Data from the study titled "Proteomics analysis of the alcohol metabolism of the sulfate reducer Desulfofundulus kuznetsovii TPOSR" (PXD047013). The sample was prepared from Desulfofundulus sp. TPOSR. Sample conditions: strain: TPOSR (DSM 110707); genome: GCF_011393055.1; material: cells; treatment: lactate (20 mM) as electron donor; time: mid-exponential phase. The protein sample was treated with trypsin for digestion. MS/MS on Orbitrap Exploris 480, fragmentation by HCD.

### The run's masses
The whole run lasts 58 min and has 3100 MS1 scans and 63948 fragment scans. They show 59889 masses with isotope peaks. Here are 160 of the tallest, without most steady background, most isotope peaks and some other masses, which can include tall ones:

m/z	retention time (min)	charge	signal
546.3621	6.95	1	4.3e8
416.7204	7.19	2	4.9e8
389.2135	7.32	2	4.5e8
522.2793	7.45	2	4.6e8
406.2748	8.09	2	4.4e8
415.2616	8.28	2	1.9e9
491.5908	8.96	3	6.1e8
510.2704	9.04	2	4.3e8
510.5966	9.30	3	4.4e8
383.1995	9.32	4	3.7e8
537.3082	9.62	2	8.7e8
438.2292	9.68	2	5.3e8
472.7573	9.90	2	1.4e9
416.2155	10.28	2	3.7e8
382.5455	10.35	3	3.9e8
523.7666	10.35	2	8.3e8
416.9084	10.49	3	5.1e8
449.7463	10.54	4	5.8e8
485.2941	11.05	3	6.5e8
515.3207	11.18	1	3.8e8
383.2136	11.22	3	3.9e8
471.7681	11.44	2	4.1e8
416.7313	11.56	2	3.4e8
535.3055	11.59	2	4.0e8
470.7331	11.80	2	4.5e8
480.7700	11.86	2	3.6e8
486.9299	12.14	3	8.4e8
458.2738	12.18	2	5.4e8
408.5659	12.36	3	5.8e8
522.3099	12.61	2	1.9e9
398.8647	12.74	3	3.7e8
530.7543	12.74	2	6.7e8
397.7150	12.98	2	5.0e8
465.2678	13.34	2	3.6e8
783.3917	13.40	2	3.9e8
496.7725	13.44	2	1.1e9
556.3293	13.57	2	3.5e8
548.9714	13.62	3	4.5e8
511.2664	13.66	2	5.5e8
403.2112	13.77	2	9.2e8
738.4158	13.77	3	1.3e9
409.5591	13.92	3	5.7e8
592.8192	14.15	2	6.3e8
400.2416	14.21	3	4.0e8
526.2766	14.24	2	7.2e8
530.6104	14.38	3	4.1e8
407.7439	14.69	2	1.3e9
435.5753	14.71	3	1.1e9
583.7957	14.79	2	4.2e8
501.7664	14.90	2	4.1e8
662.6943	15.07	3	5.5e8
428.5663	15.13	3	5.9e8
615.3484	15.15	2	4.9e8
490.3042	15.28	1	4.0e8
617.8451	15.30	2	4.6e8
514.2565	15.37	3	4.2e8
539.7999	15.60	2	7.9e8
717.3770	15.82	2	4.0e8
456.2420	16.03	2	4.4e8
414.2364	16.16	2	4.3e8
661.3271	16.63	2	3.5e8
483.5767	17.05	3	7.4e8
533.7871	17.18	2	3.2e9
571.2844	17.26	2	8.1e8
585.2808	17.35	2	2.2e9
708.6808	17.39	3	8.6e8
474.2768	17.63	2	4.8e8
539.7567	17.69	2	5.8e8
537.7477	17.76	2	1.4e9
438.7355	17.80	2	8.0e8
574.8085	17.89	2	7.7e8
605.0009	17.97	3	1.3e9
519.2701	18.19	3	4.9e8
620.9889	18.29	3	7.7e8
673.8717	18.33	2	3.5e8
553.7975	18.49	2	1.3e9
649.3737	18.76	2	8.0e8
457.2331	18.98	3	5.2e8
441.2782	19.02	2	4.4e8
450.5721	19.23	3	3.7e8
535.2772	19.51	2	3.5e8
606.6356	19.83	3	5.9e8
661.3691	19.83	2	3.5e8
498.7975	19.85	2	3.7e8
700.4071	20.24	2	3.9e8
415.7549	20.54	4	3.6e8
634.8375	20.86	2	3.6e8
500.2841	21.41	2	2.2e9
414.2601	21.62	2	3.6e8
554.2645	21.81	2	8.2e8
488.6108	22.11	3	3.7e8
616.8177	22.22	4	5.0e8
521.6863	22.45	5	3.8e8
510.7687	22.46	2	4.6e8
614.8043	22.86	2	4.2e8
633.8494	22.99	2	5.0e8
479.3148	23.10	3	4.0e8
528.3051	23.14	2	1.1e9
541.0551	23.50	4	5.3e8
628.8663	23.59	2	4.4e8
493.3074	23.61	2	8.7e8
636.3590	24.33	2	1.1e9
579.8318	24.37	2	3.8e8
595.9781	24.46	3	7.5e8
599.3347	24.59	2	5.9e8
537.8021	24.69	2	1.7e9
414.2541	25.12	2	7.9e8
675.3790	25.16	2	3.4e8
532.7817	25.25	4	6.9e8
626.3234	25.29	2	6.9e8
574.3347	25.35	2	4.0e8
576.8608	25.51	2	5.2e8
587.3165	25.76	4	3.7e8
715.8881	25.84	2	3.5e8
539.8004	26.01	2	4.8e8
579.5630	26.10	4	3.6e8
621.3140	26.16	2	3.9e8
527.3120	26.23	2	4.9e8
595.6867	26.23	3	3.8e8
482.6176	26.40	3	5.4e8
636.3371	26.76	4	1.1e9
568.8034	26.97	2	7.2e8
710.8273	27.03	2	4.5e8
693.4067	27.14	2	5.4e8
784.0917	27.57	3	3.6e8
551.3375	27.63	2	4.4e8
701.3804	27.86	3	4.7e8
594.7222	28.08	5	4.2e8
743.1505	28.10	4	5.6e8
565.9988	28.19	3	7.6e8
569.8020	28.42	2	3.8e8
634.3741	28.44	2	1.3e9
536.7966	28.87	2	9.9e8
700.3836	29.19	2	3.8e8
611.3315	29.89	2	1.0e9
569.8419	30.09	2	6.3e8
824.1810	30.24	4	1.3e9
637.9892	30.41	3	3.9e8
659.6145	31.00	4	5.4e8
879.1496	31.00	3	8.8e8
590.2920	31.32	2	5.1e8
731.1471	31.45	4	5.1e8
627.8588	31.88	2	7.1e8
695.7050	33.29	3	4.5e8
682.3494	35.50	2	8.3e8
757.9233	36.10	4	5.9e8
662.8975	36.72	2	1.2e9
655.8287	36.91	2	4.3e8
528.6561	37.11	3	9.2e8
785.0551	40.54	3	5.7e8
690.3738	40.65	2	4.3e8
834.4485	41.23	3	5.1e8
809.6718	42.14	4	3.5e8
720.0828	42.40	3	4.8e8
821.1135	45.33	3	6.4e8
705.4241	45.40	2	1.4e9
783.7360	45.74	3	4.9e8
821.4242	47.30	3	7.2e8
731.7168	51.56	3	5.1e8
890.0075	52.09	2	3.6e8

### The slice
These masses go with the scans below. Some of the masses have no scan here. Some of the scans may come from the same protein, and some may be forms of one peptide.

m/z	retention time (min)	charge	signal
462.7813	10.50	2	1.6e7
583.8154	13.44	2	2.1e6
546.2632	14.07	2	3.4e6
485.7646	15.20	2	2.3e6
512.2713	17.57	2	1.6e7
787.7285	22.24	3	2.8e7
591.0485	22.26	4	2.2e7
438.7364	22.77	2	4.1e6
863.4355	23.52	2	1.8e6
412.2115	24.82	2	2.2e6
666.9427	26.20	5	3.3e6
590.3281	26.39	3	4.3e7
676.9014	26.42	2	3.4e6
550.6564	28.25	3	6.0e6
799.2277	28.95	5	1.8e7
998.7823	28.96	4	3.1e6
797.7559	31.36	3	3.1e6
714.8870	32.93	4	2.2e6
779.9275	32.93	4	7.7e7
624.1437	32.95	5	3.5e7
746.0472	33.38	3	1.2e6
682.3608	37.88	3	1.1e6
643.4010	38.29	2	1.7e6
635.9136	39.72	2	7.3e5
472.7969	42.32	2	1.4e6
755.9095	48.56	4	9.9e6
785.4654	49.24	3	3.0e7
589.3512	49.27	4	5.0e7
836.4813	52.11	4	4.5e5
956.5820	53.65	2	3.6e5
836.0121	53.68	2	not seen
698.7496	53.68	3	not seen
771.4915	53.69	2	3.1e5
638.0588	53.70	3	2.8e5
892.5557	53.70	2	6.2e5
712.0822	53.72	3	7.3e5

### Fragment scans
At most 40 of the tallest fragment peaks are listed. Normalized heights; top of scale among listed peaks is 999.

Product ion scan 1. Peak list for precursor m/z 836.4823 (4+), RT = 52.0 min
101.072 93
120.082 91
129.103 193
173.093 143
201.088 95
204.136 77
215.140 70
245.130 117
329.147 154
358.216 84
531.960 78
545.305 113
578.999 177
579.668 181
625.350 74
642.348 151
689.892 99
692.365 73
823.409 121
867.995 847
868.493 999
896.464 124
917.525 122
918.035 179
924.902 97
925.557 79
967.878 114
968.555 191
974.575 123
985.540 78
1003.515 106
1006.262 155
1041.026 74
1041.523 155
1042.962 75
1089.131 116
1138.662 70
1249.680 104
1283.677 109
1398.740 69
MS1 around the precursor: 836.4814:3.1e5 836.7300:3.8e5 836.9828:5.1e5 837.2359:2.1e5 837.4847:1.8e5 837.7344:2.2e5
Peptide: AEQLETGLKVVDLLVPFLKGGKIAMFGGAGVGK [0.90]
Marked peaks: 101.07 (immonium Q); 120.08 (immonium F); 129.10 (y1-H2O); 173.09 (a2); 201.09 (b2); 204.14 (y2); 245.13 (PF internal); 329.15 (b3); 358.22 (PFL internal); 545.31 (y7); 579.00 (y18+++); 625.35 (y14++); 642.35 (b12++); 689.89 (b13-H2O++); 692.37 (y8); 823.41 (y9); 868.00 (y18++); 868.49 (y18++ M+1); 917.53 (y19++); 918.04 (b17-H2O++); 967.88 (y29+++); 974.58 (b18-H2O++); 1249.68 (y14); 1283.68 (b12)

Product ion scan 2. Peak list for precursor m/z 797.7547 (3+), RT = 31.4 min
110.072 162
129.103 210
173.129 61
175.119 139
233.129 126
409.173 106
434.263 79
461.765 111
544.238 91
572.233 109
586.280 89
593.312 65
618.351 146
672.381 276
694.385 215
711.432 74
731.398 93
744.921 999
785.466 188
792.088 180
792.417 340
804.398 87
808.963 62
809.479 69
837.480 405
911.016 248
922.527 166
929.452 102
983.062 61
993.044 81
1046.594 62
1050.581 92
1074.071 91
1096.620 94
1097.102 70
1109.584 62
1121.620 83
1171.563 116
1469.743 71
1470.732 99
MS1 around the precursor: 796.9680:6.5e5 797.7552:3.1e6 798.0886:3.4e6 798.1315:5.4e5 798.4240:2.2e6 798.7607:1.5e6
Peptide: REGQEDLTLEVAQHLGNNIVR [0.90]
Marked peaks: 110.07 (immonium H); 175.12 (y1); 461.77 (y8++); 586.28 (b10++); 672.38 (y6); 785.47 (y7); 922.53 (y8); 1050.58 (y9); 1121.62 (y10); 1171.56 (b10); 1469.74 (b13)

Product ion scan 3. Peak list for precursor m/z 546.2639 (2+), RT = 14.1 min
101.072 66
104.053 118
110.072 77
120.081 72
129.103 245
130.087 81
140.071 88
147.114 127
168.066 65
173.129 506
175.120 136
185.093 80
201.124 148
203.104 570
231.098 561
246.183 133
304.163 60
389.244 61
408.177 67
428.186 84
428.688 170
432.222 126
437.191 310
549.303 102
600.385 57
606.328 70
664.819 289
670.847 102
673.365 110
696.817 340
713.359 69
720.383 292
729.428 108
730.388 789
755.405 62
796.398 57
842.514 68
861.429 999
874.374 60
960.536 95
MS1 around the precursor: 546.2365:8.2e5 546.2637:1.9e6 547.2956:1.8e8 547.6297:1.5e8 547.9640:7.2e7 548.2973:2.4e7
Peptide: TEMGQLQER [0.99]
Marked peaks: 101.07 (immonium Q); 104.05 (immonium M); 175.12 (y1); 203.10 (a2); 231.10 (b2); 304.16 (y2); 432.22 (y3); 673.37 (y5); 713.36 (y6-NH3); 730.39 (y6); 861.43 (y7)

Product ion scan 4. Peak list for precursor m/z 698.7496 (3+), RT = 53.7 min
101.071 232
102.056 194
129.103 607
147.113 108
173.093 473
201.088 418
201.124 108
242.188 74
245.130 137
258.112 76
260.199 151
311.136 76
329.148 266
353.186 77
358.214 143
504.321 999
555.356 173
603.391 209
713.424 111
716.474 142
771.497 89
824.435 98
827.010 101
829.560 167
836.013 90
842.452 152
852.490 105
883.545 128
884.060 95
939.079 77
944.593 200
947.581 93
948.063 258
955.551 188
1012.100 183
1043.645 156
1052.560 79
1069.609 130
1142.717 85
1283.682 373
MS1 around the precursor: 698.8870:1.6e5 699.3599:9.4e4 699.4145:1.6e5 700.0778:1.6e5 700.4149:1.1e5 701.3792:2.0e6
Peptide: AEQLE(-h2o)TGLKVVDLLVPFLK [0.75] / AEQLET(-h2o)GLKVVDLLVPFLK [0.15]
Marked peaks under the best match: 101.07 (immonium Q); 102.06 (immonium E); 129.10 (y1-H2O); 147.11 (y1); 173.09 (a2); 201.09 (b2); 242.19 (y2-H2O); 245.13 (PF internal); 258.11 (EQ internal); 260.20 (y2); 311.14 (b3-H2O); 329.15 (b3); 353.19 (QLE(-h2o) internal); 358.21 (PFL internal); 504.32 (y4); 603.39 (y5); 716.47 (y6); 771.50 (y14++); 827.01 (y15++); 829.56 (y7); 883.55 (y16++); 939.08 (y17-NH3++); 944.59 (y8); 947.58 (y17++); 1012.10 (y18++); 1043.65 (y9); 1142.72 (y10)

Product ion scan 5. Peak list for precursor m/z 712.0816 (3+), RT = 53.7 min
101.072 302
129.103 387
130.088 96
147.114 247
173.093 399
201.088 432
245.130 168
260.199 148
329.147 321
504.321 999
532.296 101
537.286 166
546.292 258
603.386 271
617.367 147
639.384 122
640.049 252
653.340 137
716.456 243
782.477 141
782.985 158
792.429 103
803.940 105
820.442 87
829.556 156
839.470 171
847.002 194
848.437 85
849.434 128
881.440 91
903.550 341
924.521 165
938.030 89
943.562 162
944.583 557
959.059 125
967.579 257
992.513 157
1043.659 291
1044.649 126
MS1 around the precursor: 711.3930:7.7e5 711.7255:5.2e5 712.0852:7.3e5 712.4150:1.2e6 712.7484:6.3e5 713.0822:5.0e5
Peptide: AEQLETGLKVVDLLVPFLK and a sodium ion in place of a proton (+21.982 Da), position not fixed by the fragments [0.90]
Marked peaks: 101.07 (immonium Q); 129.10 (y1-H2O); 130.09 (y1-NH3); 147.11 (y1); 173.09 (a2); 201.09 (b2); 245.13 (PF internal); 260.20 (y2); 329.15 (b3); 504.32 (y4); 537.29 (b10-H2O++); 546.29 (b10++); 603.39 (y5); 653.34 (b12++); 829.56 (y7); 847.00 (y15++); 903.55 (y16++); 938.03 (b17++); 944.58 (y8); 959.06 (y17-NH3++); 967.58 (y17++); 992.51 (b9); 1043.66 (y9)

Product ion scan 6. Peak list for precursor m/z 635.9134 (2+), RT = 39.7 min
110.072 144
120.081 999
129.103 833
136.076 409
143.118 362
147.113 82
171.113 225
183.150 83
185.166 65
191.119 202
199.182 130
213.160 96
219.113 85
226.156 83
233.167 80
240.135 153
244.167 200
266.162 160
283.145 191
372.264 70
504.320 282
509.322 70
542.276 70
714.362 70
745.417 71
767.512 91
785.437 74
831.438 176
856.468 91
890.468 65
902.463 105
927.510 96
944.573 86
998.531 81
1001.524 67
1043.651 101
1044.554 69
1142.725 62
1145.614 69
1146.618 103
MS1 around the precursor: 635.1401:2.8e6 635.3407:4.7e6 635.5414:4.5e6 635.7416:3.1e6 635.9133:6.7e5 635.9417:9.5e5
Compared with scan 5, the neutral mass is about 863.41 Da lighter. The peaks in common include scan 5's y1, y4, y8 and y9.
Peptide: KVVDLLVPFLK [0.85]
Marked peaks: 120.08 (immonium F); 129.10 (y1-H2O); 147.11 (y1); 504.32 (y4); 767.51 (b7); 944.57 (y8); 1043.65 (y9); 1142.73 (y10)

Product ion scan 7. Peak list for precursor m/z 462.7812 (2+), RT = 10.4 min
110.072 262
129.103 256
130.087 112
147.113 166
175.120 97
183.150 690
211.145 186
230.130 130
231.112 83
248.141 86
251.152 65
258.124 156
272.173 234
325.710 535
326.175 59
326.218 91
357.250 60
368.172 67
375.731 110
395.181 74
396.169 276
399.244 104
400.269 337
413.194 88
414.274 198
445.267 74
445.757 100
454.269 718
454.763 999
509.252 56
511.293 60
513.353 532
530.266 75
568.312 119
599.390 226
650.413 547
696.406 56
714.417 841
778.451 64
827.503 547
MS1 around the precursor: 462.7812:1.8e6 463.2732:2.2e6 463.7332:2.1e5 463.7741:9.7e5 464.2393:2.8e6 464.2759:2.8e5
Peptide: PIDGKGPIK [0.50] / PLDGKGPIK [0.50]
Marked peaks under the best match: 129.10 (y1-H2O); 130.09 (y1-NH3); 147.11 (y1); 183.15 (a2); 211.15 (b2); 326.18 (b3); 357.25 (y3); 414.27 (y4); 454.27 (p-NH3++); 511.29 (b5); 568.31 (b6); 599.39 (y6); 696.41 (y7-H2O); 714.42 (y7); 778.45 (b8); 827.50 (y8)

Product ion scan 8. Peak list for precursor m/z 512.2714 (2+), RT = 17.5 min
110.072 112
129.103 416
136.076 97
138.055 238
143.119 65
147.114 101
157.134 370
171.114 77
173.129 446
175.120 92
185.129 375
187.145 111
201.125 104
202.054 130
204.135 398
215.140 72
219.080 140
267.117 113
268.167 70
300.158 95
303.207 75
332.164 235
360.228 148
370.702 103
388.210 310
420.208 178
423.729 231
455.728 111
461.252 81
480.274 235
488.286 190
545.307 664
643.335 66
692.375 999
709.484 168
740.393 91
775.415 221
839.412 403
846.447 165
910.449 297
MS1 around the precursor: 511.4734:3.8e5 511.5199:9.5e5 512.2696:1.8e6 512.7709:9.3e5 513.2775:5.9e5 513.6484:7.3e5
Relative to scan 1, the neutral mass is about 2319.37 Da lighter. Recurring here: scan 1's y2, y7 and y8.
Peptide: IAM(ox)FGGAGVGK [0.99]
Marked peaks: 129.10 (y1-H2O); 147.11 (y1); 157.13 (a2); 185.13 (b2); 204.14 (y2); 219.08 (AM(ox) internal); 268.17 (b3-CH4SO); 303.21 (y3); 332.16 (b3); 360.23 (y4); 388.21 (y9-CH4SO++); 420.21 (y9++); 423.73 (y10-CH4SO++); 455.73 (y10++); 480.27 (p-CH4SO++); 488.29 (y6); 545.31 (y7); 692.38 (y8); 775.42 (y9-CH4SO); 839.41 (y9); 846.45 (y10-CH4SO); 910.45 (y10)

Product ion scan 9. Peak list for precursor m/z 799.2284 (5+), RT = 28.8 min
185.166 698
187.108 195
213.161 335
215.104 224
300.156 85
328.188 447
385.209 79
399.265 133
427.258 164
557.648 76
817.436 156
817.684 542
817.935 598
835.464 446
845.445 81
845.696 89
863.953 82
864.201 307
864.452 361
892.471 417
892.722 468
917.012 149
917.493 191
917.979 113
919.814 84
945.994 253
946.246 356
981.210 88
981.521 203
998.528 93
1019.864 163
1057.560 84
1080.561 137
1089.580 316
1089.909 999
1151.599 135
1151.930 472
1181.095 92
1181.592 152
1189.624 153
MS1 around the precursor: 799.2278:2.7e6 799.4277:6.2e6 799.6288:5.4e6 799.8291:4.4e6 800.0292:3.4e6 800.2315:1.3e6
Peptide: no peptide assigned

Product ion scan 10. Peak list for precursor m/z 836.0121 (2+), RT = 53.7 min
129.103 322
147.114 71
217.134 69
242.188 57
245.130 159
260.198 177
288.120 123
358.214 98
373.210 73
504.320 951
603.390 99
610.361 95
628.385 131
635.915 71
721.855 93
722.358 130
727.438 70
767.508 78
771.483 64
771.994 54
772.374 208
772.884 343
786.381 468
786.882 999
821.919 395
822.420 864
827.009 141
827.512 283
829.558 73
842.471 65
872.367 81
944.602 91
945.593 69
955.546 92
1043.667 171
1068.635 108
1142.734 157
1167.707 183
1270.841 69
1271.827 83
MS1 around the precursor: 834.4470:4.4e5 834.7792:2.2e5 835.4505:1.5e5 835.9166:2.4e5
Against scan 6, the neutral mass is about 400.20 Da heavier. Shared peaks include that scan's y1, y4 and y10. Moved by the same mass: that scan's b7 to 1167.71 (b11 here).
Peptide: ETGLKVVDLLVPFLK [0.99]
Marked peaks: 129.10 (y1-H2O); 147.11 (y1); 242.19 (y2-H2O); 260.20 (y2); 288.12 (b3); 358.21 (PFL internal); 504.32 (y4); 603.39 (y5); 610.36 (b6-H2O); 635.92 (y11++); 727.44 (b7); 827.01 (p-H2O++); 829.56 (y7); 842.47 (b8); 955.55 (b9); 1068.64 (b10); 1142.73 (y10); 1167.71 (b11)

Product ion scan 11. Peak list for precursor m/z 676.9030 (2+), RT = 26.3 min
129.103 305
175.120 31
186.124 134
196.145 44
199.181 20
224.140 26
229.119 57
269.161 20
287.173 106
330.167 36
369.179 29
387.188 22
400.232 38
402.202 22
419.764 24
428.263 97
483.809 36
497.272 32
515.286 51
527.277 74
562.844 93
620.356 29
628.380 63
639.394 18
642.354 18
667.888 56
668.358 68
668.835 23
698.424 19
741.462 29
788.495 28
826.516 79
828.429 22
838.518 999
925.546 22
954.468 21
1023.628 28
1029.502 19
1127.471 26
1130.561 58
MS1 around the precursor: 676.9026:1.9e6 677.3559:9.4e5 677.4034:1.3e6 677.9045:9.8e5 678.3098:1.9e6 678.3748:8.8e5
Peptide: IDTGKPITVPVGR [0.99]
Marked peaks: 175.12 (y1); 186.12 (GK internal); 229.12 (b2); 269.16 (TGK-H2O internal); 287.17 (TGK internal); 330.17 (b3); 369.18 (b4-H2O); 387.19 (b4); 402.20 (DTGK internal); 419.76 (y8++); 428.26 (y4); 483.81 (y9++); 497.27 (b5-H2O); 515.29 (b5); 562.84 (y11++); 620.36 (y12++); 628.38 (y6); 667.89 (p-H2O++); 741.46 (y7); 838.52 (y8); 925.55 (b9); 1023.63 (y10)

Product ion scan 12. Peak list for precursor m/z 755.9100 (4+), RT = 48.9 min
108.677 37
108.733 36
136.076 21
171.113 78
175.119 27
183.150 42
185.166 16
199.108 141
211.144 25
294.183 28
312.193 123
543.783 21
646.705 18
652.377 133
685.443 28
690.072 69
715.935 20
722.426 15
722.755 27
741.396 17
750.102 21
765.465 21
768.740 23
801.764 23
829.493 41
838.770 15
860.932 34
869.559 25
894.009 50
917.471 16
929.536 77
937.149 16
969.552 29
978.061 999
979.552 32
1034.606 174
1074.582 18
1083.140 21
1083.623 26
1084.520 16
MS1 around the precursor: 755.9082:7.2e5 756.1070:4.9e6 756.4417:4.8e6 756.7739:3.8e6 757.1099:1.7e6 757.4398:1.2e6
Peptide: YKELQDIIAILGM(ox)EELSDEDKLIVAR [0.60]
Marked peaks: 136.08 (immonium Y); 175.12 (y1); 860.93 (y15++); 917.47 (y16++); 1074.58 (b9)

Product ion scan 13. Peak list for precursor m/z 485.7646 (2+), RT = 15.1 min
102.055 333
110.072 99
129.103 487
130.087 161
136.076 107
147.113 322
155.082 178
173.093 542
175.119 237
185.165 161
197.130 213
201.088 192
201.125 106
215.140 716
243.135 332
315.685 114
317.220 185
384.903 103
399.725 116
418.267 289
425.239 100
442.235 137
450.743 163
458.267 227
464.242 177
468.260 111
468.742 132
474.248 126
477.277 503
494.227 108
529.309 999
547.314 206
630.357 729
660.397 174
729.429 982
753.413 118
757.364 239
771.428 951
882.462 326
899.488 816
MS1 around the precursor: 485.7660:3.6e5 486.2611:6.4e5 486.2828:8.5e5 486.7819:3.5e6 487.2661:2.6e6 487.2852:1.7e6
Peptide: AE(-h2o)QLETGLK [0.45] / AEQLE(-h2o)TGLK [0.15]
Marked peaks under the best match: 102.06 (immonium E); 129.10 (y1-H2O); 130.09 (y1-NH3); 147.11 (y1); 155.08 (a2); 201.13 (y4-NH3++); 317.22 (y3); 418.27 (y4); 547.31 (y5); 660.40 (y6); 771.43 (y7-NH3); 882.46 (y8-NH3); 899.49 (y8)

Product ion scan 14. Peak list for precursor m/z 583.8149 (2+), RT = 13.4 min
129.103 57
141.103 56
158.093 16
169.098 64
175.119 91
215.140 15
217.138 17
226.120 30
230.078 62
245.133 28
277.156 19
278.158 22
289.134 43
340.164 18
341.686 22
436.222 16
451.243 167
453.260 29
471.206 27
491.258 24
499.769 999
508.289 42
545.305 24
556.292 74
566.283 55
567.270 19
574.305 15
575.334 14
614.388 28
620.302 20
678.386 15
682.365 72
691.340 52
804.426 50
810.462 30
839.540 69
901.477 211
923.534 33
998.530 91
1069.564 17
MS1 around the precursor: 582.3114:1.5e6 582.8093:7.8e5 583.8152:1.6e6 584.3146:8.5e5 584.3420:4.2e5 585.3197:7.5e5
Peptide: PAPPLAEQSTR [0.99]
Marked peaks: 141.10 (a2); 158.09 (y1-NH3); 169.10 (b2); 175.12 (y1); 451.24 (y8++); 491.26 (y4); 499.77 (y9++); 620.30 (y5); 691.34 (y6); 804.43 (b8); 901.48 (y8); 998.53 (y9); 1069.56 (y10)

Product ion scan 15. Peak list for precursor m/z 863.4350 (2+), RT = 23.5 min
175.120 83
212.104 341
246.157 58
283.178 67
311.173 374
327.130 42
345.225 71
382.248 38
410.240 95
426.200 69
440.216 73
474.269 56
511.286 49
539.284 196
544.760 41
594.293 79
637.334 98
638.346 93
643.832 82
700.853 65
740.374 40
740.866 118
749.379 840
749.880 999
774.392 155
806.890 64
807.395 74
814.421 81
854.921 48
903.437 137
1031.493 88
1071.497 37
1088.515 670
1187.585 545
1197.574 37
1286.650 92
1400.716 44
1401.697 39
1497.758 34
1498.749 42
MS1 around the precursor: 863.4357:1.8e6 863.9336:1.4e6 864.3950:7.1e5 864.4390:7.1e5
Peptide: LDPNVVGQEHYEVAR [0.99]
Marked peaks: 175.12 (y1); 212.10 (PN internal); 246.16 (y2); 311.17 (PNV internal); 327.13 (DPN internal); 345.23 (y3); 410.24 (PNVV internal); 426.20 (DPNV internal); 440.22 (b4); 474.27 (y4); 511.29 (a5); 539.28 (b5); 544.76 (y9++); 594.29 (y10++); 637.33 (y5); 643.83 (y11++); 700.85 (y12++); 740.37 (y13-H2O++); 740.87 (b13++); 749.38 (y13++); 749.88 (y13++ M+1); 774.39 (y6); 806.89 (y14++); 807.40 (y14++ M+1); 854.92 (p-NH3++); 903.44 (y7); 1031.49 (y8); 1071.50 (y9-NH3); 1088.52 (y9); 1187.59 (y10); 1286.65 (y11); 1497.76 (y13); 1498.75 (y13 M+1)

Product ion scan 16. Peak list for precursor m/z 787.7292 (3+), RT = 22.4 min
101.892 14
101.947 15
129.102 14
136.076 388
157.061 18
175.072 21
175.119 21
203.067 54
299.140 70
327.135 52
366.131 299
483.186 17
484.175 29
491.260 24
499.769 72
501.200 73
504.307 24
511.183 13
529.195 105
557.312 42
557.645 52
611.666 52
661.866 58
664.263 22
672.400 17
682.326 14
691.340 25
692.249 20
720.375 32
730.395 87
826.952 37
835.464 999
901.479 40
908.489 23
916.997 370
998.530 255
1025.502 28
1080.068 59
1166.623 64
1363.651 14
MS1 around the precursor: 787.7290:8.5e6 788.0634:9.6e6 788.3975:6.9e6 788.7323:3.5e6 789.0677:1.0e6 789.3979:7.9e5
Peptide: unassigned

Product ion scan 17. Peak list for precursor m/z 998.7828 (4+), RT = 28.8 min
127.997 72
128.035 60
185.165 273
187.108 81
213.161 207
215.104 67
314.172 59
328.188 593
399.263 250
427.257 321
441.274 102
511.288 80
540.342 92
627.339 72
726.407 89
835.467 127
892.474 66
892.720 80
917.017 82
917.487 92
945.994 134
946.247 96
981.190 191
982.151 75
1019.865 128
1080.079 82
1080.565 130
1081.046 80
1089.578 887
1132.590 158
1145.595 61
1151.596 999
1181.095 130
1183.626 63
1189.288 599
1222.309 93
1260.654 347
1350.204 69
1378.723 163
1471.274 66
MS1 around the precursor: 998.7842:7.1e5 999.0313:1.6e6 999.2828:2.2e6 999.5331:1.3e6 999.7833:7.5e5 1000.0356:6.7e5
Peptide: no reliable match

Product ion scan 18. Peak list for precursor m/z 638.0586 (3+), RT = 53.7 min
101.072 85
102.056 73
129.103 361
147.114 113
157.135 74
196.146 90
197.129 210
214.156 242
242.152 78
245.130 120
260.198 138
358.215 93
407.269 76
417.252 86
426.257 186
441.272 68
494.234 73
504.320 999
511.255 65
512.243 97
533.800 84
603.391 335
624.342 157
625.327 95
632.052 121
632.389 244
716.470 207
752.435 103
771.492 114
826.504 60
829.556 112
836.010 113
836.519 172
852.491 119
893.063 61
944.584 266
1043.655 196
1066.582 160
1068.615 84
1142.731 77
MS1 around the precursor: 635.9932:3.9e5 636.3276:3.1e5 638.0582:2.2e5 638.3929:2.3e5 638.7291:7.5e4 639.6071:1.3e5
Compared with scan 10, this peptide measures about 241.14 Da heavier. The peaks in common include scan 10's y1, y2, y4, y5, y7 and y10.
Peptide: QLETGLKVVDLLVPFLK [0.99]
Marked peaks: 101.07 (a1); 102.06 (immonium E); 129.10 (y1-H2O); 147.11 (y1); 197.13 (VP internal); 214.16 (a2); 242.15 (b2); 245.13 (PF internal); 260.20 (y2); 358.22 (PFL internal); 407.27 (y3); 426.26 (b8-H2O++); 441.27 (VDLL internal); 504.32 (y4); 511.26 (b5-H2O); 512.24 (b5-NH3); 533.80 (b10-NH3++); 603.39 (y5); 624.34 (b6-H2O); 625.33 (b6-NH3); 632.05 (p-H2O+++); 632.39 (p-NH3+++); 716.47 (y6); 752.44 (b7-H2O); 771.49 (y14++); 829.56 (y7); 836.01 (y15++); 852.49 (b8-NH3); 944.58 (y8); 1043.66 (y9); 1066.58 (b10-NH3); 1142.73 (y10)

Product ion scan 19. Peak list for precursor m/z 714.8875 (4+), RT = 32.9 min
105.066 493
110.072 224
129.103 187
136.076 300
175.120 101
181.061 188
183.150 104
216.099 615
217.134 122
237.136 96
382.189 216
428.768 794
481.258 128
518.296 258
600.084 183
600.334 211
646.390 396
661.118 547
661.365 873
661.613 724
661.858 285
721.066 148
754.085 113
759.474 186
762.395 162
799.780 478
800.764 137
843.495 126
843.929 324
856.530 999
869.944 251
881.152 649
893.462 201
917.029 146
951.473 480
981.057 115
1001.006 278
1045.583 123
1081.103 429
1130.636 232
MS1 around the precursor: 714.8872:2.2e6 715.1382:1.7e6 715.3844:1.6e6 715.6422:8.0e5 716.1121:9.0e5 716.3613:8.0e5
Peptide: SQPFHVAEQFTGRPGVYVPLKETIR [0.99]
Marked peaks: 110.07 (immonium H); 136.08 (immonium Y); 175.12 (y1); 216.10 (b2); 237.14 (HV internal); 382.19 (PFH internal); 428.77 (y7++); 481.26 (PFHV internal); 518.30 (y4); 646.39 (y5); 661.12 (y23++++); 661.37 (y23++++ M+1); 661.61 (y23++++ M+2); 661.86 (y23++++ M+3); 721.07 (y19+++); 754.09 (y20+++); 759.47 (y6); 799.78 (y21+++); 843.50 (y15++); 856.53 (y7); 869.94 (b16++); 881.15 (y23+++); 917.03 (y16++); 951.47 (b17++); 981.06 (y17++); 1001.01 (b18++); 1045.58 (y18++); 1081.10 (y19++); 1130.64 (y20++)

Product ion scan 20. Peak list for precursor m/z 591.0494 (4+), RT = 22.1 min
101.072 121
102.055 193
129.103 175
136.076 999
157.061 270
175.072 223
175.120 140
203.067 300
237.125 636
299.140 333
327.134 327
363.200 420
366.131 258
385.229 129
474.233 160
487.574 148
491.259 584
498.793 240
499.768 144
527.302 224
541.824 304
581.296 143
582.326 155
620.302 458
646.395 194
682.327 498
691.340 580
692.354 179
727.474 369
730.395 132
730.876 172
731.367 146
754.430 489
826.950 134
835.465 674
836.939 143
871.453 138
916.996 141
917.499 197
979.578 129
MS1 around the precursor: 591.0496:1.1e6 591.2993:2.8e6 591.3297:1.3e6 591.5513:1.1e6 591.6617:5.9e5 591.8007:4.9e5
Peptide: unassigned

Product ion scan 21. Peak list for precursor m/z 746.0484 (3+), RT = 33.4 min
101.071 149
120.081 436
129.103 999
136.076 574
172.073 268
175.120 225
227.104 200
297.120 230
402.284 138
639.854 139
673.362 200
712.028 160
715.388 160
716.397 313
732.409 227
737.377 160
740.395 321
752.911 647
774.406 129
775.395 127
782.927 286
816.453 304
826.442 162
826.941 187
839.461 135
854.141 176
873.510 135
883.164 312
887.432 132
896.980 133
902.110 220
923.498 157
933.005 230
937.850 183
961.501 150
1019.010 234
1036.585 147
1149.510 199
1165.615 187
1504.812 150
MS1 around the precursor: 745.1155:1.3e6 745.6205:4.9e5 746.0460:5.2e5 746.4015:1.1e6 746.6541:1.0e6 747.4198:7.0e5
Peptide: EGQEDLTLEVAQHLGNN(deam)IVR [0.45] / EGQEDLTLEVAQHLGN(deam)NIVR [0.40]
Marked peaks under the best match: 101.07 (immonium Q); 175.12 (y1); 297.12 (b3-H2O); 673.36 (y6); 732.41 (y13++); 774.41 (y14-NH3++); 782.93 (y14++); 839.46 (y15++); 896.98 (y16++); 923.50 (y8); 961.50 (y17++)

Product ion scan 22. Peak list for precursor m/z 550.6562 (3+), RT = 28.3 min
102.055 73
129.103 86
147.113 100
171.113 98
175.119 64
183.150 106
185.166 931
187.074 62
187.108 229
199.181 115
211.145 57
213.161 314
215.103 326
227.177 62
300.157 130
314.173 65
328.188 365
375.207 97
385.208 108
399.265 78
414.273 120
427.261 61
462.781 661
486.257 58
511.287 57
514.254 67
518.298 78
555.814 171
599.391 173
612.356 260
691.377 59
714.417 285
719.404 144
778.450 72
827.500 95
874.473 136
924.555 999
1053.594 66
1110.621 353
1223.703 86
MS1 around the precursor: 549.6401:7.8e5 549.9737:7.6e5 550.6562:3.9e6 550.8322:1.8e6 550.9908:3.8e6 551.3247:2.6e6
Peptide: LVDVLGEPIDGKGPIK [0.99]
Marked peaks: 102.06 (immonium E); 129.10 (y1-H2O); 147.11 (y1); 171.11 (LG internal); 183.15 (PI-CO internal); 185.17 (a2); 187.07 (GE internal); 187.11 (VD-CO internal); 211.15 (PI internal); 213.16 (b2); 215.10 (VD internal); 300.16 (LGE internal); 314.17 (VDV internal); 328.19 (b3); 385.21 (DVLG internal); 414.27 (y4); 427.26 (b4); 462.78 (y9++); 511.29 (PIDGK internal); 518.30 (y10-H2O++); 555.81 (y11++); 599.39 (y6); 612.36 (y12++); 714.42 (y7); 719.40 (y14++); 827.50 (y8); 924.56 (y9); 1053.59 (y10); 1110.62 (y11); 1223.70 (y12)

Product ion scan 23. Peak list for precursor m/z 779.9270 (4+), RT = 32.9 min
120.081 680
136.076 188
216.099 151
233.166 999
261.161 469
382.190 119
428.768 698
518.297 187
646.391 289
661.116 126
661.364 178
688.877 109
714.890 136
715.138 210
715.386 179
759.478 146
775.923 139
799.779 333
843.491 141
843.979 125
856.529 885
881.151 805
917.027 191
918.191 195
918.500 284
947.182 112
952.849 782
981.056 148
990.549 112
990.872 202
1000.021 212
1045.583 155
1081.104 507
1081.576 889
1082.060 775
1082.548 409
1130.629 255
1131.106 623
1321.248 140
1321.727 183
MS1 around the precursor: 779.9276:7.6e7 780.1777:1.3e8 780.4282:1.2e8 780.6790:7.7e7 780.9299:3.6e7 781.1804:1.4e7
Compared with scan 19, this peptide measures about 260.16 Da heavier. The peaks in common include that scan's y15++, y16++, y17++, y18++, y19++, y20++, y21+++ and y23+++. Shifted by that mass, divided by the ion's charge: scan 19's b16++ to 1000.02 (b18++ here).
Peptide: FLSQPFHVAEQFTGRPGVYVPLKETIR [0.99]
Marked peaks: 120.08 (immonium F); 136.08 (immonium Y); 216.10 (SQ internal); 233.17 (a2); 261.16 (b2); 382.19 (PFH internal); 428.77 (y7++); 518.30 (y4); 646.39 (y5); 714.89 (y25++++); 715.14 (y25++++ M+1); 715.39 (y25++++ M+2); 759.48 (y6); 799.78 (y21+++); 843.49 (y15++); 856.53 (y7); 881.15 (y23+++); 917.03 (y16++); 952.85 (y25+++); 981.06 (y17++); 990.55 (y26+++); 1000.02 (b18++); 1045.58 (y18++); 1081.10 (y19++); 1130.63 (y20++)

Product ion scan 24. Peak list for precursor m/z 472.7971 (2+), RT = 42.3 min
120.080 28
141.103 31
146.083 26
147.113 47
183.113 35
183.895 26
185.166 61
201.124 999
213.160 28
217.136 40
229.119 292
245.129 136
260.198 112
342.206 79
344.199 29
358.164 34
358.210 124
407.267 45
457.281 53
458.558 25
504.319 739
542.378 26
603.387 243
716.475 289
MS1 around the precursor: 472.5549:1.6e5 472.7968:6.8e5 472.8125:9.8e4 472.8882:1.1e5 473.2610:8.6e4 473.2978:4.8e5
Against scan 10, this peptide measures about 726.43 Da lighter. The peaks in common include that scan's y1, y2, y4 and y5. Moved by the same mass: scan 10's b9 to 229.12 (b2 here), b10 to 342.21 (b3 here).
Peptide: DLLVPFLK [0.99]
Marked peaks: 120.08 (immonium F); 147.11 (y1); 185.17 (LV-CO internal); 201.12 (a2); 213.16 (LV internal); 217.14 (PF-CO internal); 229.12 (b2); 245.13 (PF internal); 260.20 (y2); 342.21 (b3); 344.20 (VPF internal); 407.27 (y3); 457.28 (LVPF internal); 504.32 (y4); 603.39 (y5); 716.48 (y6)

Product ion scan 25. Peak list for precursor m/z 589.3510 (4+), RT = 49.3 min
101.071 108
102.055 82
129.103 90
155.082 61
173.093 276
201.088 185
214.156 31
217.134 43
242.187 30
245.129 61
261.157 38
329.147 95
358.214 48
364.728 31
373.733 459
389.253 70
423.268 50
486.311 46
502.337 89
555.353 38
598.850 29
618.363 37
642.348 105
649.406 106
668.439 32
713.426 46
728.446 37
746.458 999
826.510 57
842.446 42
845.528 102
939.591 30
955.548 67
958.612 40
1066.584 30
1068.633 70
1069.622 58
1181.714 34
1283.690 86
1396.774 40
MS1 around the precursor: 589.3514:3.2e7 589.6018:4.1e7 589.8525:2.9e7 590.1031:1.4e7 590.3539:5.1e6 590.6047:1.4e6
Relative to scan 1, this peptide measures about 988.53 Da lighter. The peaks in common include scan 1's b2, b3, b12 and b12++. Moved by the same mass, divided by the ion's charge: that scan's y14 to 261.16 (y3 here), y18++ to 373.73 (y7++ here), y19++ to 423.27 (y8++ here).
Peptide: AEQLETGLKVVDLLVPFLKGGK [0.90]
Marked peaks: 101.07 (immonium Q); 102.06 (immonium E); 129.10 (y1-H2O); 173.09 (a2); 201.09 (b2); 217.13 (PF-CO internal); 242.19 (LK internal); 245.13 (PF internal); 261.16 (y3); 329.15 (b3); 358.21 (PFL internal); 373.73 (y7++); 389.25 (y4); 423.27 (y8++); 486.31 (PFLK internal); 502.34 (y5); 642.35 (b12++); 649.41 (y6); 746.46 (y7); 845.53 (y8); 958.61 (y9); 1283.69 (b12); 1396.77 (b13)

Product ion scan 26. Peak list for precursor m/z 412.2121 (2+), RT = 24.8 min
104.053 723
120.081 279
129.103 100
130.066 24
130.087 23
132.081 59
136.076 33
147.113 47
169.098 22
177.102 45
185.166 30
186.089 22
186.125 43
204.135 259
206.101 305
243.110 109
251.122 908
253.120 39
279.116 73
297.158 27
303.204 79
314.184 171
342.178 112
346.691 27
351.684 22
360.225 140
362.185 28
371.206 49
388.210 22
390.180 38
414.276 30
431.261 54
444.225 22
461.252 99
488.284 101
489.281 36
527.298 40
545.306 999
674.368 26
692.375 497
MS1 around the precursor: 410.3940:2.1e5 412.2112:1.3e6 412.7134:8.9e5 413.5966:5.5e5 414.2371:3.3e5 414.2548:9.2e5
Against scan 1, this peptide measures about 2519.49 Da lighter. Recurring here: scan 1's y2, y7 and y8.
Peptide: MFGGAGVGK [0.99]
Marked peaks: 104.05 (immonium M); 120.08 (immonium F); 129.10 (y1-H2O); 130.09 (y1-NH3); 147.11 (y1); 186.09 (GGA internal); 186.13 (y2-H2O); 204.14 (y2); 243.11 (GGAG internal); 251.12 (a2); 279.12 (b2); 303.20 (y3); 346.69 (y8++); 360.23 (y4); 431.26 (y5); 488.28 (y6); 545.31 (y7); 692.38 (y8)

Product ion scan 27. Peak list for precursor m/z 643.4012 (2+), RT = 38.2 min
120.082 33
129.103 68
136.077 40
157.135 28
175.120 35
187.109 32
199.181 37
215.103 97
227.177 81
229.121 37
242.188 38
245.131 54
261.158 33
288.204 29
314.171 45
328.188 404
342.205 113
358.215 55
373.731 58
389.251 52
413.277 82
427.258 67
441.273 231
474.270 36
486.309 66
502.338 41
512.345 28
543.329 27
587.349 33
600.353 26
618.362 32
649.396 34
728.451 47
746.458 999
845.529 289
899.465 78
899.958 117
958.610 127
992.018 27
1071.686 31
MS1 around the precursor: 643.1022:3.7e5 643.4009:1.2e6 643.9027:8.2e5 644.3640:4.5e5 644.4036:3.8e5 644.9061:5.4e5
Relative to scan 25, this peptide measures about 1068.59 Da lighter. Recurring here: that scan's y3, y4, y5, y6, y7, y7++, y8 and y9. Moved by the same mass: scan 25's b12 to 215.10 (b2 here), b13 to 328.19 (b3 here).
Peptide: VDLLVPFLKGGK [0.99]
Marked peaks: 120.08 (immonium F); 129.10 (y1-H2O); 187.11 (a2); 199.18 (LL-CO internal); 215.10 (b2); 227.18 (LL internal); 229.12 (DL internal); 242.19 (LK internal); 245.13 (PF internal); 261.16 (y3); 328.19 (b3); 342.21 (DLL internal); 358.22 (PFL internal); 373.73 (y7++); 389.25 (y4); 413.28 (a4); 441.27 (b4); 486.31 (PFLK internal); 502.34 (y5); 543.33 (PFLKG internal); 600.35 (PFLKGG internal); 649.40 (y6); 746.46 (y7); 845.53 (y8); 958.61 (y9); 1071.69 (y10)

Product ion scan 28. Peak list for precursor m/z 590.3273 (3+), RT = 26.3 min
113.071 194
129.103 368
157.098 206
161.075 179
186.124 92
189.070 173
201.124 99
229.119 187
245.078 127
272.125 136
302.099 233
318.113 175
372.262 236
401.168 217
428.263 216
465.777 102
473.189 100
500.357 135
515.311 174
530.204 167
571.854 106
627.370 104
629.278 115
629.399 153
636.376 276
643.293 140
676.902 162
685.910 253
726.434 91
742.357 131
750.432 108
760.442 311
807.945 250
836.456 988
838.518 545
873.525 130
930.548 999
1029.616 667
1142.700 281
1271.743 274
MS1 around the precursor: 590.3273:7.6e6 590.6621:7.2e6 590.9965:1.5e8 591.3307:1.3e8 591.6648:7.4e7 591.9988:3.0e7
Peptide: GMEVIDTGKPITVPVGR [0.90]
Marked peaks: 161.08 (a2); 189.07 (b2); 318.11 (b3); 428.26 (y4); 676.90 (y13++); 726.43 (y14++); 838.52 (y8)

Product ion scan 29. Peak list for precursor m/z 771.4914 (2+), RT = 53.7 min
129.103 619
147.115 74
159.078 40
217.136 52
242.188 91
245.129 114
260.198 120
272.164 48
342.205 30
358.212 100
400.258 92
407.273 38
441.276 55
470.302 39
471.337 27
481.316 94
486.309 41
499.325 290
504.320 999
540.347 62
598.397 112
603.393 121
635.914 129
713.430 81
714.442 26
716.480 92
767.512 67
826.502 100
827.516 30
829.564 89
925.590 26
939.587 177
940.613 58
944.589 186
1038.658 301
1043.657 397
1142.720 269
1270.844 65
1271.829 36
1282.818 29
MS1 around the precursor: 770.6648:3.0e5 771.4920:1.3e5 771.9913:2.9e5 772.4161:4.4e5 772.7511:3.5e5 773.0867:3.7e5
Against scan 10, the neutral mass is about 129.04 Da lighter. The peaks in common include that scan's y1, y2, y4, y5, y7, y10 and y11++. Moved by the same mass: scan 10's b3 to 159.08 (b2 here), b7 to 598.40 (b6 here), b8 to 713.43 (b7 here), b9 to 826.50 (b8 here), b10 to 939.59 (b9 here).
Peptide: TGLKVVDLLVPFLK [0.99]
Marked peaks: 129.10 (y1-H2O); 147.12 (y1); 159.08 (b2); 217.14 (PF-CO internal); 242.19 (y2-H2O); 245.13 (PF internal); 260.20 (y2); 272.16 (b3); 342.21 (DLL internal); 358.21 (PFL internal); 400.26 (b4); 407.27 (y3); 441.28 (VDLL internal); 470.30 (b9++); 481.32 (b5-H2O); 486.31 (y4-H2O); 499.33 (b5); 504.32 (y4); 598.40 (b6); 603.39 (y5); 635.91 (y11++); 713.43 (b7); 716.48 (y6); 826.50 (b8); 829.56 (y7); 939.59 (b9); 944.59 (y8); 1038.66 (b10); 1043.66 (y9); 1142.72 (y10); 1270.84 (y11)

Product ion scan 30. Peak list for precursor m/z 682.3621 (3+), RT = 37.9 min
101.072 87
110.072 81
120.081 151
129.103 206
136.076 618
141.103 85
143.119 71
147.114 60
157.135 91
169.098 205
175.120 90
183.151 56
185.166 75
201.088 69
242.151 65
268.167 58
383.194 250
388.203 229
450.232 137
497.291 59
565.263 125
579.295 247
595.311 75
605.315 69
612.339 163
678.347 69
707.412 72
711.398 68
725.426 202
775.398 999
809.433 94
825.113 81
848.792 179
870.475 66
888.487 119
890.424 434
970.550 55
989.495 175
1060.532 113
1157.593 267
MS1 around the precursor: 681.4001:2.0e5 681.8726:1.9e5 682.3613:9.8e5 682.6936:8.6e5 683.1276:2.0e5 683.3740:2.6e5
Peptide: QIAELGIYPAVDPLDSTSR [0.99]
Marked peaks: 101.07 (a1); 136.08 (immonium Y); 141.10 (PA-CO internal); 169.10 (PA internal); 175.12 (y1); 201.09 (AE internal); 242.15 (b2); 268.17 (PAV internal); 383.19 (PAVD internal); 388.20 (y7++); 450.23 (y4); 565.26 (y5); 579.30 (y11++); 595.31 (b6-NH3); 612.34 (b6); 678.35 (y6); 707.41 (b7-H2O); 725.43 (b7); 775.40 (y7); 870.48 (b8-H2O); 888.49 (b8); 890.42 (y8); 989.50 (y9); 1060.53 (y10); 1157.59 (y11)

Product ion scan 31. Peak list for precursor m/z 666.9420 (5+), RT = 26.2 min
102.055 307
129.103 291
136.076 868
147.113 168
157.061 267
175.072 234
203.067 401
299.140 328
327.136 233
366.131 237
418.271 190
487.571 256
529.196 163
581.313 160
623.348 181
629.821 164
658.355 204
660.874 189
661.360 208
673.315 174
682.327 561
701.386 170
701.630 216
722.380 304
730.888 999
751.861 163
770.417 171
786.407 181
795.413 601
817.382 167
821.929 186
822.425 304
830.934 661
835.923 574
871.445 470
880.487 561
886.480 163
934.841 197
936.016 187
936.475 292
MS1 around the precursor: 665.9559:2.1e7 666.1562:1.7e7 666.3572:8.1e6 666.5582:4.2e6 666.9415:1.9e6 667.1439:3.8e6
Peptide: unidentified

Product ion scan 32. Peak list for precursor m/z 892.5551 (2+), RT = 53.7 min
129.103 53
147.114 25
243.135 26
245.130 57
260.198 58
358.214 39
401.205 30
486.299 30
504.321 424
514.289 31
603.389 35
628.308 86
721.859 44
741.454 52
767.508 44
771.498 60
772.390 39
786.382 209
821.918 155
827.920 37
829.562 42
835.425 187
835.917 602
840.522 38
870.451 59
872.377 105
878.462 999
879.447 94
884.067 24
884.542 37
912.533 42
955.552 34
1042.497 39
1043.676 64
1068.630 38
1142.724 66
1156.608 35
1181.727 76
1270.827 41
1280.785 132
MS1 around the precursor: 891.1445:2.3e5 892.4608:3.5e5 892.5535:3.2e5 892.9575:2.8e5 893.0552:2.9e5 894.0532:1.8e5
Compared with scan 10, this peptide measures about 113.09 Da heavier. Recurring here: scan 10's y1, y2, y4, y5, y7 and y10. Moved by the same mass: scan 10's b3 to 401.21 (b4 here), b7 to 840.52 (b8 here), b8 to 955.55 (b9 here), b9 to 1068.63 (b10 here), b10 to 1181.73 (b11 here).
Peptide: LETGLKVVDLLVPFLK [0.99]
Marked peaks: 129.10 (y1-H2O); 147.11 (y1); 243.14 (b2); 260.20 (y2); 358.21 (PFL internal); 401.21 (b4); 504.32 (y4); 514.29 (b5); 603.39 (y5); 741.45 (b7); 771.50 (y14++); 829.56 (y7); 840.52 (b8); 955.55 (b9); 1068.63 (b10); 1142.72 (y10); 1181.73 (b11); 1270.83 (y11); 1280.79 (b12)

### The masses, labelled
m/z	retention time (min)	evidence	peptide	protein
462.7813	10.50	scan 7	PIDGKGPIK (I or L uncertain)	atpD
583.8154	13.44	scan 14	PAPPLAEQSTR	atpD
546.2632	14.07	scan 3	TEMGQLQER	atpD
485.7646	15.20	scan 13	AE(-h2o)QLETGLK (only a guess)	atpD, if the peptide is right
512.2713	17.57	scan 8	IAM(ox)FGGAGVGK	atpD
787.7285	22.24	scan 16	no label	-
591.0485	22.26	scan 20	no label	-
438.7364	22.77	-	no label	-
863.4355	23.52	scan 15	LDPNVVGQEHYEVAR	atpD
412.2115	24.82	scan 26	MFGGAGVGK	atpD
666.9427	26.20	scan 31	no label	-
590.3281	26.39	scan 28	GMEVIDTGKPITVPVGR	atpD
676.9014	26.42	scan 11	IDTGKPITVPVGR	atpD
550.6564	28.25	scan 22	LVDVLGEPIDGKGPIK	atpD
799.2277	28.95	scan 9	no label	-
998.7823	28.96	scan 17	no label	-
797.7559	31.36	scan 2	REGQEDLTLEVAQHLGNNIVR	atpD
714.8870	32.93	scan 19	SQPFHVAEQFTGRPGVYVPLKETIR	atpD
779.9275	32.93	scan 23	FLSQPFHVAEQFTGRPGVYVPLKETIR	atpD
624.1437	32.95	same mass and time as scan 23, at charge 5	FLSQPFHVAEQFTGRPGVYVPLKETIR	atpD
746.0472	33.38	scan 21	EGQEDLTLEVAQHLGNN(deam)IVR (site uncertain)	atpD
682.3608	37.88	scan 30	QIAELGIYPAVDPLDSTSR	atpD
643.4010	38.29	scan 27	VDLLVPFLKGGK	atpD
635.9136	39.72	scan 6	KVVDLLVPFLK	atpD
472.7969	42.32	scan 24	DLLVPFLK	atpD
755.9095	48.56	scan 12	YKELQDIIAILGM(ox)EELSDEDKLIVAR (uncertain)	atpD, if the peptide is right
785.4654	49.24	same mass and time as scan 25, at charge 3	AEQLETGLKVVDLLVPFLKGGK	atpD
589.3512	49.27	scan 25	AEQLETGLKVVDLLVPFLKGGK	atpD
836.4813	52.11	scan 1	AEQLETGLKVVDLLVPFLKGGKIAMFGGAGVGK	atpD
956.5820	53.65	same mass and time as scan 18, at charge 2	QLETGLKVVDLLVPFLK	atpD
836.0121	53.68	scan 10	ETGLKVVDLLVPFLK	atpD
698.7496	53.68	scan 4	AEQLE(-h2o)TGLKVVDLLVPFLK (site uncertain)	atpD
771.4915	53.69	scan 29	TGLKVVDLLVPFLK	atpD
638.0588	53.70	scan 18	QLETGLKVVDLLVPFLK	atpD
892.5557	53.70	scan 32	LETGLKVVDLLVPFLK	atpD
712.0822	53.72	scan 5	AEQLETGLKVVDLLVPFLK and a sodium ion in place of a proton (+21.982 Da), position not fixed by the fragments	atpD

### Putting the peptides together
- Scans 1, 2, 3, 4, 5, 6, 7, 8, 10, 11, 14, 15, 18, 19, 21, 22, 23, 24, 25, 26, 27, 28, 29, 30 and 32: 24 peptides of ATP synthase subunit beta (atpD, A0A1M6HP77, Desulfofundulus thermosubterraneus). These scans cover residues 34-54, 67-83, 89-104, 114-157, 276-284, 327-345, 347-361 and 402-428 of its 467 residues. Scans 12 and 13 may belong here too.